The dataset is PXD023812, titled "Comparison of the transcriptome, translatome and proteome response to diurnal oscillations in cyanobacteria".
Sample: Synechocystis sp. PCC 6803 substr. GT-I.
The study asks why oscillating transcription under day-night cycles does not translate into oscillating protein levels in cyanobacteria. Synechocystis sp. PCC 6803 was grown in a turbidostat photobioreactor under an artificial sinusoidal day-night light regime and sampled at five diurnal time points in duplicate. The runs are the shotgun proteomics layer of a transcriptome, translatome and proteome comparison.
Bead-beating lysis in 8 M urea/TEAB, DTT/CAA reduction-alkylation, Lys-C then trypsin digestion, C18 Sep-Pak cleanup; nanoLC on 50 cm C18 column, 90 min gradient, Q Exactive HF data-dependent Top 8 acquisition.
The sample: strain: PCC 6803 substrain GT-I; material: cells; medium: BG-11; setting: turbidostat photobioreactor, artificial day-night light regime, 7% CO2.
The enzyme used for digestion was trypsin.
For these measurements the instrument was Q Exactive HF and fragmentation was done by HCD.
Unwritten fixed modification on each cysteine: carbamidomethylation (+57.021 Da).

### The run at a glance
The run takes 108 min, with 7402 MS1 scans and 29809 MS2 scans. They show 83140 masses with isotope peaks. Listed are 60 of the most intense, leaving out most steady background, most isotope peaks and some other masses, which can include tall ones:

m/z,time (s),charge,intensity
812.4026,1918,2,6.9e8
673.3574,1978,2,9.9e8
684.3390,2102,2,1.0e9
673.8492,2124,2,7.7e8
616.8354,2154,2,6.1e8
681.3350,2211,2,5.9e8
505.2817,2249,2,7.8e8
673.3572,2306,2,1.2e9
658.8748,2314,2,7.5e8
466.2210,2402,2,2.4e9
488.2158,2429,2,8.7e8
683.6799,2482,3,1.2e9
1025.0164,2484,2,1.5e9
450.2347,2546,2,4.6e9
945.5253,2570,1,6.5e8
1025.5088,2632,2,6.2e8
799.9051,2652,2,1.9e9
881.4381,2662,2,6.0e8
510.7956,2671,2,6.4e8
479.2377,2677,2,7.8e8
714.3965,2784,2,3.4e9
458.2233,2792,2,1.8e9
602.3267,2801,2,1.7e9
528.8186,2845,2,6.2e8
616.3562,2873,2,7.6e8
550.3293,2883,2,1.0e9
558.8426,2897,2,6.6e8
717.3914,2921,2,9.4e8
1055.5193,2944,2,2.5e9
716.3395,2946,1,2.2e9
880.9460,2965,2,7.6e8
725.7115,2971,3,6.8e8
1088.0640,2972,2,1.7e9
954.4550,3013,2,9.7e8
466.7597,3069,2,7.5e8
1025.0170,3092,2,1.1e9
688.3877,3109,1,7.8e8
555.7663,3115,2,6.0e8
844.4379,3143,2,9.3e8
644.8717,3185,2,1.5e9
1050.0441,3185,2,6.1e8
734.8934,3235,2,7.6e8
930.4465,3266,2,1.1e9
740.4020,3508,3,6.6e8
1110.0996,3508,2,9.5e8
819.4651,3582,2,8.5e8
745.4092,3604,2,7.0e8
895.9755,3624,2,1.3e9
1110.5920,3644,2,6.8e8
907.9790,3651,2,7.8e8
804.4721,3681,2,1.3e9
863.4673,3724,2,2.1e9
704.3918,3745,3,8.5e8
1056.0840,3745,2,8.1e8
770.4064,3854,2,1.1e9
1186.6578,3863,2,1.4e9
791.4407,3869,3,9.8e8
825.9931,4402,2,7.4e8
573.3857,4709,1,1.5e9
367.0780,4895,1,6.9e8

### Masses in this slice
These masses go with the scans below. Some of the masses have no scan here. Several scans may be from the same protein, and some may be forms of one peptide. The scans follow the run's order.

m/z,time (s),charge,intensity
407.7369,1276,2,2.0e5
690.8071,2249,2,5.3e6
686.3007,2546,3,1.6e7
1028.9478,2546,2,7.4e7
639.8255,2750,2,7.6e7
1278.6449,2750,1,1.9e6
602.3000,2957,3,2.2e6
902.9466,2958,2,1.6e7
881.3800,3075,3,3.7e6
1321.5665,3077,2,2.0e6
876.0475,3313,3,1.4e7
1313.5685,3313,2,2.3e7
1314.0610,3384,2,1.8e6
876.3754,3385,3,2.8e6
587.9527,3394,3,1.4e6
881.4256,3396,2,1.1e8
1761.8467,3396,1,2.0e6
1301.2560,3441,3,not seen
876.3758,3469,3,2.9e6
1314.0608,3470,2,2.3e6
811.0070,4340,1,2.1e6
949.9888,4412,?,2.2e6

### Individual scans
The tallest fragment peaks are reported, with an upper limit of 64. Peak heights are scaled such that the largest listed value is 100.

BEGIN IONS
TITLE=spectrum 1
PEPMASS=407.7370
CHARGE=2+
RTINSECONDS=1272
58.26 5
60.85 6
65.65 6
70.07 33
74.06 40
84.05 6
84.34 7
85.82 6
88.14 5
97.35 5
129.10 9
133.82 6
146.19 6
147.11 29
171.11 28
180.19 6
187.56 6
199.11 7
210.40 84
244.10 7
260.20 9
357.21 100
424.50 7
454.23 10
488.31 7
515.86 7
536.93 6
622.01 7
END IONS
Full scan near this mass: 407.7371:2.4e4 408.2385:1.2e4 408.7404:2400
Proposed peptide: TPQEVLK
Certainty: 80%
Source protein: Glutamine synthetase (glnA, P77961), if the peptide is right
Peak assignments: Imm-P (70.07) | a1 (74.06) | Imm-E-H2O (84.05) | y1-H2O (129.10) | y1 (147.11) | a2 (171.11) | b2 (199.11) | y2 (260.20) | y6++ (357.21) | int PQEV (454.23) | y4 (488.31)

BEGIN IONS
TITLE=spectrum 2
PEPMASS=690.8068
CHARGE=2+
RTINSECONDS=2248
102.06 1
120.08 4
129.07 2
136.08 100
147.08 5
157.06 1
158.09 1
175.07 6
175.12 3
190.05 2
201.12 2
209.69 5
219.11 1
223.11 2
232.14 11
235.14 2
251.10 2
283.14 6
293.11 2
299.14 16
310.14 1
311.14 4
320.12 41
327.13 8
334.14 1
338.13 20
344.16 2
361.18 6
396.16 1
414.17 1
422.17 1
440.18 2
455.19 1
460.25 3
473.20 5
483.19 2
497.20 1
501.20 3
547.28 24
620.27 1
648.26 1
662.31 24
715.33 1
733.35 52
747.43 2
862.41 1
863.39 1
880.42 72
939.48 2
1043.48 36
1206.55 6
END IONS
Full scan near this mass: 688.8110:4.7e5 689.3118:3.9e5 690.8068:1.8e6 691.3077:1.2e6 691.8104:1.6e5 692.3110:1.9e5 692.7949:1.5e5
Proposed peptide: SSYYFADSVEGR
Certainty: 99%
Source protein: Glutamine synthetase (glnA, P77961)
Peak assignments: Imm-E (102.06) | Imm-F (120.08) | Imm-Y (136.08) | a2 (147.08) | b2-H2O (157.06) | y1-NH3 (158.09) | b2 (175.07) | y1 (175.12) | int FA (219.11) | int SY-CO (223.11) | y2 (232.14) | int SY (251.10) | int YF-CO (283.14) | int YY-CO (299.14) | a3 (310.14) | int YF (311.14) | b3-H2O (320.12) | int YY (327.13) | int FAD (334.14) | b3 (338.13) | y3-NH3 (344.16) | y3 (361.18) | int SYY-H2O (396.16) | int SYY (414.17) | y4 (460.25) | a4 (473.20) | b4-H2O (483.19) | int YFAD (497.20) | b4 (501.20) | y5 (547.28) | a5 (620.27) | b5 (648.26) | y6 (662.31) | y7-H2O (715.33) | y7 (733.35) | y8-H2O (862.41) | y8-NH3 (863.39) | y8 (880.42) | y9 (1043.48) | y10 (1206.55)

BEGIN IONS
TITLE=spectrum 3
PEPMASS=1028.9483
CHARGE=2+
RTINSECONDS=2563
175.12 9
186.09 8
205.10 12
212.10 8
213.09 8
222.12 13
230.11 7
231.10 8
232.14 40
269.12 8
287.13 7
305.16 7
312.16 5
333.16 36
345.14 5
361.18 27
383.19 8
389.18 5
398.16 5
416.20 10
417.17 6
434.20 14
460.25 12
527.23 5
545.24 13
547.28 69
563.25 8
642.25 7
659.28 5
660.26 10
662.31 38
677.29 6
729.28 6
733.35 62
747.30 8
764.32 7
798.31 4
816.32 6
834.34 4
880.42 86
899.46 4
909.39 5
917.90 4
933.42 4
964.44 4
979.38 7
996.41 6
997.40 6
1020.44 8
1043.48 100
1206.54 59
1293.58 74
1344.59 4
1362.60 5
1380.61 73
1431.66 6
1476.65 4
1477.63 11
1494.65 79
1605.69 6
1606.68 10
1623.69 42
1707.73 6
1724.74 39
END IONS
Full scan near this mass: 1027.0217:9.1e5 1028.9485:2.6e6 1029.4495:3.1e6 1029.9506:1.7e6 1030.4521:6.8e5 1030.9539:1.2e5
Against scan 2, the neutral mass is about 676.28 Da heavier. Recurring here: that scan's y3, y4, y5, y6, y7, y8, y9 and y10.
Proposed peptide: FGQTENSSYYFADSVEGR
Certainty: 99%
Source protein: Glutamine synthetase (glnA, P77961)
Peak assignments: y1 (175.12) | int GQ (186.09) | b2 (205.10) | int QT-H2O (212.10) | int TE-H2O (213.09) | int QT (230.11) | int TE (231.10) | y2 (232.14) | int GQT-H2O (269.12) | int GQT (287.13) | a3 (305.16) | b3 (333.16) | int TEN (345.14) | y3 (361.18) | b4-H2O (416.20) | b4-NH3 (417.17) | b4 (434.20) | y4 (460.25) | b5-H2O (545.24) | y5 (547.28) | b5 (563.25) | b6-H2O (659.28) | b6-NH3 (660.26) | y6 (662.31) | b6 (677.29) | y7 (733.35) | b7-NH3 (747.30) | b7 (764.32) | y8 (880.42) | y16-H2O++ (917.90) | b9-H2O (996.41) | precursor-NH3++ (1020.44) | y9 (1043.48) | y10 (1206.54) | y11 (1293.58) | y12-H2O (1362.60) | y12 (1380.61) | y13-H2O (1476.65) | y13-NH3 (1477.63) | y13 (1494.65) | y14-H2O (1605.69) | y14-NH3 (1606.68) | y14 (1623.69) | y15 (1724.74)

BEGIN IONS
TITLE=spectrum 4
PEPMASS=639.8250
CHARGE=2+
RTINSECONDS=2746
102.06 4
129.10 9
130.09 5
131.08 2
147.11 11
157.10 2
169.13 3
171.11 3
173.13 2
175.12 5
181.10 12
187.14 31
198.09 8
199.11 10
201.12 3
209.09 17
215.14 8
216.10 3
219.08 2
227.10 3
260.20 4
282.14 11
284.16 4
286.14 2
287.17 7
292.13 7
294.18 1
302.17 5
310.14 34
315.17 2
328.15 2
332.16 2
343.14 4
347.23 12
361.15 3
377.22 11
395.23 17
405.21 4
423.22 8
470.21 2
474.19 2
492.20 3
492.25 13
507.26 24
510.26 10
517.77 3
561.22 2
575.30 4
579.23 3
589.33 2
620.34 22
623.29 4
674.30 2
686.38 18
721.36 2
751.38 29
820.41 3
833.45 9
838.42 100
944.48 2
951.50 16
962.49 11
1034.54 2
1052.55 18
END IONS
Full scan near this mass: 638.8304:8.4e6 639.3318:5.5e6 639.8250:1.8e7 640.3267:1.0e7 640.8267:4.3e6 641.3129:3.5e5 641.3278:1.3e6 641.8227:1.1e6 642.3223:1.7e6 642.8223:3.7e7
Proposed peptide: EPTLSMICSIK
Certainty: 99%
Source protein: Glutamine synthetase (glnA, P77961)
Peak assignments: a1 (102.06) | y1-H2O (129.10) | y1-NH3 (130.09) | y1 (147.11) | int LS-CO (173.13) | int TL-CO (187.14) | a2 (199.11) | int LS (201.12) | b2-H2O (209.09) | int TL (215.14) | int SM (219.08) | b2 (227.10) | y2 (260.20) | int TLS-H2O (284.16) | int TLS (302.17) | b3-H2O (310.14) | b3 (328.15) | int LSM (332.16) | int ICS-H2O (343.14) | y3 (347.23) | int ICS (361.15) | b4-H2O (423.22) | int SMIC (492.20) | y4 (507.26) | b5-H2O (510.26) | y9-H2O++ (517.77) | y10++ (575.30) | y5 (620.34) | y6 (751.38) | y7-H2O (820.41) | y7 (838.42) | y8 (951.50) | y9-H2O (1034.54) | y9 (1052.55)
Probable co-eluting peptide: ASGVEFPSLVDR (2+, m/z 638.83): y1 (175.12) | b3 (216.10) | b4 (315.17) | y5 (589.33) | y6 (686.38) | y7 (833.45) | y8 (962.49)

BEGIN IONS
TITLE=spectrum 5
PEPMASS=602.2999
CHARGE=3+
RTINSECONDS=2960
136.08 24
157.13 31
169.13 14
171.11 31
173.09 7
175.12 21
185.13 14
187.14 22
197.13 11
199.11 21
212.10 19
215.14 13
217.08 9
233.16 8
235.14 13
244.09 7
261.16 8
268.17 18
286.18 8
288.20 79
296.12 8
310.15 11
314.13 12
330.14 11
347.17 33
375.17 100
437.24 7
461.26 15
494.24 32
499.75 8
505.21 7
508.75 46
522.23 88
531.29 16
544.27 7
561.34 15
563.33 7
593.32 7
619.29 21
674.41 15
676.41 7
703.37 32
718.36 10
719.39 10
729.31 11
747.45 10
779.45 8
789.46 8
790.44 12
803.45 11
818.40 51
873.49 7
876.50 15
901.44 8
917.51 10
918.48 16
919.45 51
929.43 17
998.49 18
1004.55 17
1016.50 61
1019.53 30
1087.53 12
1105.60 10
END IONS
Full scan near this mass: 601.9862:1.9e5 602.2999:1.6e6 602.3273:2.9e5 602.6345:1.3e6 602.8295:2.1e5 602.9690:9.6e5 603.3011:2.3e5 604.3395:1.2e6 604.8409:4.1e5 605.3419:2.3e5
Proposed peptide: (+26)-QGYFPVAPTDTAQDIR
Certainty: 90%
Source protein: Glutamine synthetase (glnA, P77961)
Peak assignments: Imm-Y (136.08) | int PV-CO (169.13) | int VA (171.11) | int TA (173.09) | y1 (175.12) | int PV (197.13) | int PT (199.11) | b2 (212.10) | int TD (217.08) | int QD (244.09) | int PVA (268.17) | y2 (288.20) | int PTD-H2O (296.12) | int PTD (314.13) | a3 (347.17) | b3 (375.17) | a4 (494.24) | y9-H2O++ (499.75) | b4-NH3 (505.21) | y9++ (508.75) | b4 (522.23) | y4 (531.29) | y10++ (544.27) | b5 (619.29) | y6 (703.37) | b6 (718.36) | y7 (818.40) | y8-H2O (901.44) | y8 (919.45) | y9-H2O (998.49) | y9 (1016.50) | y10 (1087.53)

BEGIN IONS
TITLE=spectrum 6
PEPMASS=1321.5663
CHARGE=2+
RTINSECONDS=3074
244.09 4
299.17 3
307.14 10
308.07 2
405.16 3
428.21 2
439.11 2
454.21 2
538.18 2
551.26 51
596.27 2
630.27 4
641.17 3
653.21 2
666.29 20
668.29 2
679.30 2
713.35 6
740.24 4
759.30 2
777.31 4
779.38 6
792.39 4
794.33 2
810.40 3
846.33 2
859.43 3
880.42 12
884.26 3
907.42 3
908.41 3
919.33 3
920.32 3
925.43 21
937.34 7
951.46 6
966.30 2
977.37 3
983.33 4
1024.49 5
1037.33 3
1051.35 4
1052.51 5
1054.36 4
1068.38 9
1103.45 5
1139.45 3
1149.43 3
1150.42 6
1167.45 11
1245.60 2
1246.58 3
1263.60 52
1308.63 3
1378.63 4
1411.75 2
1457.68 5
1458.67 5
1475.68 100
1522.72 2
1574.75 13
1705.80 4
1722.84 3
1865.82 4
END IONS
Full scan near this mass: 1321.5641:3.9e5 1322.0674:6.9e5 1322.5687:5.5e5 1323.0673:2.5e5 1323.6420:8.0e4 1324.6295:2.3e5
Proposed peptide: AINESDM(ox)CMVPDPNTATIDPFCK
Certainty: 99%
Source protein: Glutamine synthetase (glnA, P77961)
Peak assignments: int NE (244.09) | b3 (299.17) | y2 (307.14) | int M(ox)C (308.07) | int PFC (405.16) | b4 (428.21) | int M(ox)CM (439.11) | y3 (454.21) | int M(ox)CMV (538.18) | y4 (551.26) | int PDPNTA (596.27) | b6 (630.27) | y5 (666.29) | b7-H2O (759.30) | b7 (777.31) | y6 (779.38) | y7 (880.42) | b8-H2O (919.33) | b8-NH3 (920.32) | b8 (937.34) | y8 (951.46) | b9-NH3 (1051.35) | y9 (1052.51) | b9 (1068.38) | b10-CH4SO (1103.45) | a10 (1139.45) | b10-H2O (1149.43) | b10-NH3 (1150.42) | b10 (1167.45) | y11-H2O (1245.60) | y11-NH3 (1246.58) | y11 (1263.60) | y12 (1378.63) | y13-H2O (1457.68) | y13-NH3 (1458.67) | y13 (1475.68) | y14 (1574.75) | y15 (1705.80) | y16 (1865.82)

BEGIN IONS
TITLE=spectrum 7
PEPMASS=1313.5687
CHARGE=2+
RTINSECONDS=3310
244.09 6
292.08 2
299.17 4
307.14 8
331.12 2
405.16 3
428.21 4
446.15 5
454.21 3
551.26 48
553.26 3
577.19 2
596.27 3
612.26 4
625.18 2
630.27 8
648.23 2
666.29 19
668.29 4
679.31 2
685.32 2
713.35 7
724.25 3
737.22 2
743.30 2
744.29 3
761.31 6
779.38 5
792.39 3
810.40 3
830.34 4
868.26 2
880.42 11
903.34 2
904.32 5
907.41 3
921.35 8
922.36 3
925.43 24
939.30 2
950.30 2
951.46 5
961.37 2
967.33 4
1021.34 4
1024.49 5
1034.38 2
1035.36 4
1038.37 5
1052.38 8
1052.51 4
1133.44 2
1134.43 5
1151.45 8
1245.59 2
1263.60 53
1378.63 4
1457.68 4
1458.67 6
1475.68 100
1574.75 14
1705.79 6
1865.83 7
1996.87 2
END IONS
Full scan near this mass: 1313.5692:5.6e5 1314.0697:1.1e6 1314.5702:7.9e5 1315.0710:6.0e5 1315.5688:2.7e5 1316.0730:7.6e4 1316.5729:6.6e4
Compared with scan 6, this peptide measures about 16.00 Da lighter. Recurring here: scan 6's y8, y9, y11, y12, y13, y14, y15 and y16. Shifted by that mass: scan 6's b7 to 761.31, b8 to 921.35, b9 to 1052.38, b10 to 1151.45.
Proposed peptide: AINESDMCMVPDPNTATIDPFCK
Certainty: 99%
Source protein: Glutamine synthetase (glnA, P77961)
Peak assignments: int NE (244.09) | int MC (292.08) | b3 (299.17) | y2 (307.14) | int NES (331.12) | int PFC (405.16) | b4 (428.21) | int NESD (446.15) | y3 (454.21) | y4 (551.26) | int PDPNTA (596.27) | b6-H2O (612.26) | b6 (630.27) | y5 (666.29) | b7-H2O (743.30) | b7-NH3 (744.29) | b7 (761.31) | y6 (779.38) | y7 (880.42) | b8-H2O (903.34) | b8-NH3 (904.32) | b8 (921.35) | y8 (951.46) | b9-H2O (1034.38) | b9-NH3 (1035.36) | b9 (1052.38) | y9 (1052.51) | b10-H2O (1133.44) | b10-NH3 (1134.43) | b10 (1151.45) | y11-H2O (1245.59) | y11 (1263.60) | y12 (1378.63) | y13-H2O (1457.68) | y13-NH3 (1458.67) | y13 (1475.68) | y14 (1574.75) | y15 (1705.79) | y16 (1865.83) | y17 (1996.87)

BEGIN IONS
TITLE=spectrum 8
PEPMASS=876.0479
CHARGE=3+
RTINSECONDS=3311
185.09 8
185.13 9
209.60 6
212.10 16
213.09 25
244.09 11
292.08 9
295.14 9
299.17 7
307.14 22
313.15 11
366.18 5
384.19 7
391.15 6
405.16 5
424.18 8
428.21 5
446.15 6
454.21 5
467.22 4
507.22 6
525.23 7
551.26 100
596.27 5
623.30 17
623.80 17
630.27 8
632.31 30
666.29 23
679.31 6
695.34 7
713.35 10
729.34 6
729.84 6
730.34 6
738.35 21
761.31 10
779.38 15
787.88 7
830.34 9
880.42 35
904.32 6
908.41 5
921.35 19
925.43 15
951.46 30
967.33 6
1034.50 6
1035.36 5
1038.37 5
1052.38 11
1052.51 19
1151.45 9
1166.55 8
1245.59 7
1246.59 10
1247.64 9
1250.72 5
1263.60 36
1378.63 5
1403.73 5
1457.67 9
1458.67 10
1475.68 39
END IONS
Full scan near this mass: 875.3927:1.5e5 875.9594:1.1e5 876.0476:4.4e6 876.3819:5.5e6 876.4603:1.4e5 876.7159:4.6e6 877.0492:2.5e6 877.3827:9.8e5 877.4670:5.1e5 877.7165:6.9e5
The same neutral mass as scan 7, at another charge and at about the same time. The peaks in common include scan 7's y5, y6, y7, y8, y9, y11, y12 and y13.
Proposed peptide: AINESDMCMVPDPNTATIDPFCK
Certainty: 99%
Source protein: Glutamine synthetase (glnA, P77961)
Peak assignments: int PD-CO (185.09) | b2 (185.13) | int PN (212.10) | int PD (213.09) | int NE (244.09) | int MC (292.08) | int PNT-H2O (295.14) | b3 (299.17) | y2 (307.14) | int PNT (313.15) | int PNTA (384.19) | int CMV (391.15) | int PFC (405.16) | int PDPN (424.18) | b4 (428.21) | int NESD (446.15) | y3 (454.21) | y8-H2O++ (467.22) | int PDPNT (525.23) | y4 (551.26) | int PDPNTA (596.27) | y11-H2O++ (623.30) | y11-NH3++ (623.80) | b6 (630.27) | y11++ (632.31) | y5 (666.29) | y13-H2O++ (729.34) | y13-NH3++ (729.84) | y13-NH3++ isotope (730.34) | y13++ (738.35) | b7 (761.31) | y6 (779.38) | y14++ (787.88) | y7 (880.42) | b8-NH3 (904.32) | b8 (921.35) | y8 (951.46) | y9-H2O (1034.50) | b9-NH3 (1035.36) | b9 (1052.38) | y9 (1052.51) | b10 (1151.45) | y10 (1166.55) | y11-H2O (1245.59) | y11-NH3 (1246.59) | y11 (1263.60) | y12 (1378.63) | y13-H2O (1457.67) | y13-NH3 (1458.67) | y13 (1475.68)

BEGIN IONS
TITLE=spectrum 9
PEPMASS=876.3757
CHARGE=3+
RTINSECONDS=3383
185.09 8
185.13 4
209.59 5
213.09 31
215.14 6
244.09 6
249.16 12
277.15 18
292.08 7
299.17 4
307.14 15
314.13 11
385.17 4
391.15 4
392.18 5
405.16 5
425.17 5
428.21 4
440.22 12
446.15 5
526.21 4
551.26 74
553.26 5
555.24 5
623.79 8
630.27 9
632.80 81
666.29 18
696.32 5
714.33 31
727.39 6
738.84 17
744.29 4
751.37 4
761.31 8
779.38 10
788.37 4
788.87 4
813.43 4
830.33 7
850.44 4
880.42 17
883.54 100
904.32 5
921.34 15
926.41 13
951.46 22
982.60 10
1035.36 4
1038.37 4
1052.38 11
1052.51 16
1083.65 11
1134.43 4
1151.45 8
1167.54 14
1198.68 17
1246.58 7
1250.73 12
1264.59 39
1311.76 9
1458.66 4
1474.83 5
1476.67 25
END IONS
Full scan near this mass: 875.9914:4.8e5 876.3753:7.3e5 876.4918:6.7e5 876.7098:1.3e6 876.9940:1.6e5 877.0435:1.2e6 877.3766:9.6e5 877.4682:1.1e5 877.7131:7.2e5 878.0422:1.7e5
Against scan 7, this peptide measures about 0.98 Da heavier. Shared peaks include scan 7's b10, y2, y4, y5, y6, y7, y8 and y9. Moved by the same mass: scan 7's y11 to 1264.59, y13 to 1476.67.
Proposed peptide: AINESDMCMVPDPN(deam)TATIDPFCK
Certainty: 99%
Source protein: Glutamine synthetase (glnA, P77961)
Peak assignments: int PD-CO (185.09) | b2 (185.13) | int PD (213.09) | int TI (215.14) | int NE (244.09) | int MC (292.08) | b3 (299.17) | y2 (307.14) | int PN(deam)T (314.13) | int PN(deam)TA (385.17) | int CMV (391.15) | int PFC (405.16) | int PDPN(deam) (425.17) | b4 (428.21) | int NESD (446.15) | int PDPN(deam)T (526.21) | y4 (551.26) | y11-H2O++ (623.79) | b6 (630.27) | y11++ (632.80) | y5 (666.29) | y13++ (738.84) | b7-NH3 (744.29) | b7 (761.31) | y6 (779.38) | y14++ (788.37) | y14++ isotope (788.87) | y7 (880.42) | b8-NH3 (904.32) | b8 (921.34) | y8 (951.46) | b9-NH3 (1035.36) | b9 (1052.38) | y9 (1052.51) | b10-NH3 (1134.43) | b10 (1151.45) | y10 (1167.54) | y11-H2O (1246.58) | y11 (1264.59) | y13-H2O (1458.66) | y13 (1476.67)

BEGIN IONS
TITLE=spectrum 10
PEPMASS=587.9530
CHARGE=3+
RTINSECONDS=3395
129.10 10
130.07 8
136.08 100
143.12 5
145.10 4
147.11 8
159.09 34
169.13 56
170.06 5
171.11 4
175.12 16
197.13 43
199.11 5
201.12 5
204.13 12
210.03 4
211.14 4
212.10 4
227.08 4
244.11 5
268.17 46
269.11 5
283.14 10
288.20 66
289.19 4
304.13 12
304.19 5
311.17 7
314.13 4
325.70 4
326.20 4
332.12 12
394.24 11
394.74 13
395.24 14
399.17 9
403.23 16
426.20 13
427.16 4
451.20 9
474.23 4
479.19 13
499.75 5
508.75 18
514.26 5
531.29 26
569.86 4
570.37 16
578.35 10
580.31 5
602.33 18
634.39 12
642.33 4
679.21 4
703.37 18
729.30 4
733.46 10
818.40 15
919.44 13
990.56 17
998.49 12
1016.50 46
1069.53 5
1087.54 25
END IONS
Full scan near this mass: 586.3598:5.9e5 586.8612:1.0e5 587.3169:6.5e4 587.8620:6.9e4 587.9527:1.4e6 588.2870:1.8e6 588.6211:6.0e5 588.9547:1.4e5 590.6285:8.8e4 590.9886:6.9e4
Against scan 5, the neutral mass is about 43.04 Da lighter. Shared peaks include that scan's y2, y4, y6, y7, y8, y9, y9++ and y10. Shifted by that mass: scan 5's b3 to 332.12, b4 to 479.19.
Proposed peptide: (pyro)-QGYFPVAPTDTAQDIR
Certainty: 99%
Source protein: Glutamine synthetase (glnA, P77961)
Peak assignments: Imm-Y (136.08) | int VA-CO (143.12) | int PV-CO (169.13) | int VA (171.11) | y1 (175.12) | int PV (197.13) | int PT (199.11) | int PVA (268.17) | y2 (288.20) | a3 (304.13) | int PTD (314.13) | b3 (332.12) | y3 (403.23) | a4 (451.20) | b4 (479.19) | y9-H2O++ (499.75) | y9++ (508.75) | y4-NH3 (514.26) | y4 (531.29) | y5 (602.33) | y12++ (642.33) | y6 (703.37) | y7 (818.40) | y8 (919.44) | y9-H2O (998.49) | y9 (1016.50) | y10-H2O (1069.53) | y10 (1087.54)

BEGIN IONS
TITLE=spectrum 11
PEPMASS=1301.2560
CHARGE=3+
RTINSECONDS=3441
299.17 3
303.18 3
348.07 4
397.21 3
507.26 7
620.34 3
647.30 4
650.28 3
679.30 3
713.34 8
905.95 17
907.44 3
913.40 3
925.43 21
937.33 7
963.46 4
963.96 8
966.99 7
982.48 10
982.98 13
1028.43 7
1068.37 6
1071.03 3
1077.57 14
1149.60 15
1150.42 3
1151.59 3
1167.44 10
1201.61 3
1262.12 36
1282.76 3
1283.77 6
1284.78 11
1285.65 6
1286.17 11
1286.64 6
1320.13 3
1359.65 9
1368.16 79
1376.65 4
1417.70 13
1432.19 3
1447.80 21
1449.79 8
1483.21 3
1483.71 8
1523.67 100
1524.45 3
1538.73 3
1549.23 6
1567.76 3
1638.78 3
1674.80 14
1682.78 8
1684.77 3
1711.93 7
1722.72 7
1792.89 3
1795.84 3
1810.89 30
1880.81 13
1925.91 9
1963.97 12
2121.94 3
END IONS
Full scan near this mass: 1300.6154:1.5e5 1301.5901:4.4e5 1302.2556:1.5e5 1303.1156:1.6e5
Compared with scan 6, the neutral mass is about 1259.63 Da heavier. Recurring here: that scan's b3, b8, b9 and b10. Moved by the same mass: scan 6's y4 to 1810.89 (y15 here), y5 to 1925.91 (y16 here).
Proposed peptide: AINESDM(ox)CMVPDPNTATIDPFCKEPTLSMICSIK
Certainty: 85%
Source protein: Glutamine synthetase (glnA, P77961)
Peak assignments: b3 (299.17) | y4 (507.26) | y5 (620.34) | y15++ (905.95) | b8 (937.33) | y16++ (963.46) | y16++ isotope (963.96) | b9 (1068.37) | y10 (1149.60) | b10-NH3 (1150.42) | b10 (1167.44) | y22++ (1262.12) | y24-NH3++ (1359.65) | y24++ (1368.16) | y25++ (1417.70) | y26++ (1483.21) | y26++ isotope (1483.71) | b27-H2O++ (1523.67) | y15-H2O (1792.89) | y15 (1810.89) | y16 (1925.91)

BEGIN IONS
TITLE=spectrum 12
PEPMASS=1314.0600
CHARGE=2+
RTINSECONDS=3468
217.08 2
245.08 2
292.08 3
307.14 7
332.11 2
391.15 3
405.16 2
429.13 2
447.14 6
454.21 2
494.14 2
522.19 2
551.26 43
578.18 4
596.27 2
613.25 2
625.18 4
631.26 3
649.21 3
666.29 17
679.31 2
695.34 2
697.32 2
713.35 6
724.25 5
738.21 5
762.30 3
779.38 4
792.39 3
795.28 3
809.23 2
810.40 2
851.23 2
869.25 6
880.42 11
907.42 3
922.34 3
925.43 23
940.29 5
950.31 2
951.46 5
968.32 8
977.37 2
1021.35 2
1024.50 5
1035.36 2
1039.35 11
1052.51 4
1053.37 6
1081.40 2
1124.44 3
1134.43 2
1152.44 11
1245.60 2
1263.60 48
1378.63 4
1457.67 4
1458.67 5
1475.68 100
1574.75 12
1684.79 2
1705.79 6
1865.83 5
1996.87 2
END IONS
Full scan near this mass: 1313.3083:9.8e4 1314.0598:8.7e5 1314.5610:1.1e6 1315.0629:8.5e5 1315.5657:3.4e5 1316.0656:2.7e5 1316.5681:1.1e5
Same neutral mass as scan 9, in a different charge state. A modification may sit on another residue here, which would move the fragments between the two sites. Recurring here: that scan's y2, y4, y5, y6, y7, y8 and y9.
Proposed peptide: AIN(deam)ESDMCMVPDPNTATIDPFCK
Certainty: 90%
Source protein: Glutamine synthetase (glnA, P77961)
Peak assignments: int ES (217.08) | int N(deam)E (245.08) | int MC (292.08) | y2 (307.14) | int N(deam)ES (332.11) | int CMV (391.15) | int PFC (405.16) | int N(deam)ESD (447.14) | y3 (454.21) | int SDMC (494.14) | int MCMV (522.19) | y4 (551.26) | int PDPNTA (596.27) | b6-H2O (613.25) | b6 (631.26) | y5 (666.29) | b7 (762.30) | y6 (779.38) | y7 (880.42) | y8 (951.46) | b9-H2O (1035.36) | y9 (1052.51) | b9 (1053.37) | a10 (1124.44) | b10-H2O (1134.43) | b10 (1152.44) | y11-H2O (1245.60) | y11 (1263.60) | y12 (1378.63) | y13-H2O (1457.67) | y13-NH3 (1458.67) | y13 (1475.68) | y14 (1574.75) | y15 (1705.79) | y16 (1865.83) | y17 (1996.87)

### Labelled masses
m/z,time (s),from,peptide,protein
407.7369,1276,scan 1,TPQEVLK (uncertain),"glnA, if the peptide is right"
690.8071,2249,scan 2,SSYYFADSVEGR,glnA
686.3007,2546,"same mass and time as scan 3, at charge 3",FGQTENSSYYFADSVEGR,glnA
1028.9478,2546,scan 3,FGQTENSSYYFADSVEGR,glnA
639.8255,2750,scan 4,EPTLSMICSIK,glnA
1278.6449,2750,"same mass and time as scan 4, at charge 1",EPTLSMICSIK,glnA
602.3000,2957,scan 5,(+26)-QGYFPVAPTDTAQDIR,glnA
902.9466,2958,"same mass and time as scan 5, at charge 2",(+26)-QGYFPVAPTDTAQDIR,glnA
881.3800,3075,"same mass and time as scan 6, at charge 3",AINESDM(ox)CMVPDPNTATIDPFCK,glnA
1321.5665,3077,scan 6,AINESDM(ox)CMVPDPNTATIDPFCK,glnA
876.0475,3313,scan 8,AINESDMCMVPDPNTATIDPFCK,glnA
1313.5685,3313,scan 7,AINESDMCMVPDPNTATIDPFCK,glnA
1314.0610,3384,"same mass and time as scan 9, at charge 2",AINESDMCMVPDPN(deam)TATIDPFCK,glnA
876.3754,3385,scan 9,AINESDMCMVPDPN(deam)TATIDPFCK,glnA
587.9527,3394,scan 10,(pyro)-QGYFPVAPTDTAQDIR,glnA
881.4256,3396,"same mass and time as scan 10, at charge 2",(pyro)-QGYFPVAPTDTAQDIR,glnA
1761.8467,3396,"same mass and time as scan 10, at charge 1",(pyro)-QGYFPVAPTDTAQDIR,glnA
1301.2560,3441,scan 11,AINESDM(ox)CMVPDPNTATIDPFCKEPTLSMICSIK,glnA
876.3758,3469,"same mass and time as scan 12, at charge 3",AIN(deam)ESDMCMVPDPNTATIDPFCK,glnA
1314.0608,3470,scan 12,AIN(deam)ESDMCMVPDPNTATIDPFCK,glnA
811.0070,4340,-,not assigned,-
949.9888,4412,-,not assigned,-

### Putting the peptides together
- Scans 2, 3, 4, 5, 6, 7, 8, 9, 10, 11 and 12: 6 peptides of Glutamine synthetase (glnA, P77961). These scans cover residues 62-95, 143-160 and 180-195 of its 473 residues. Scan 1 may belong here too.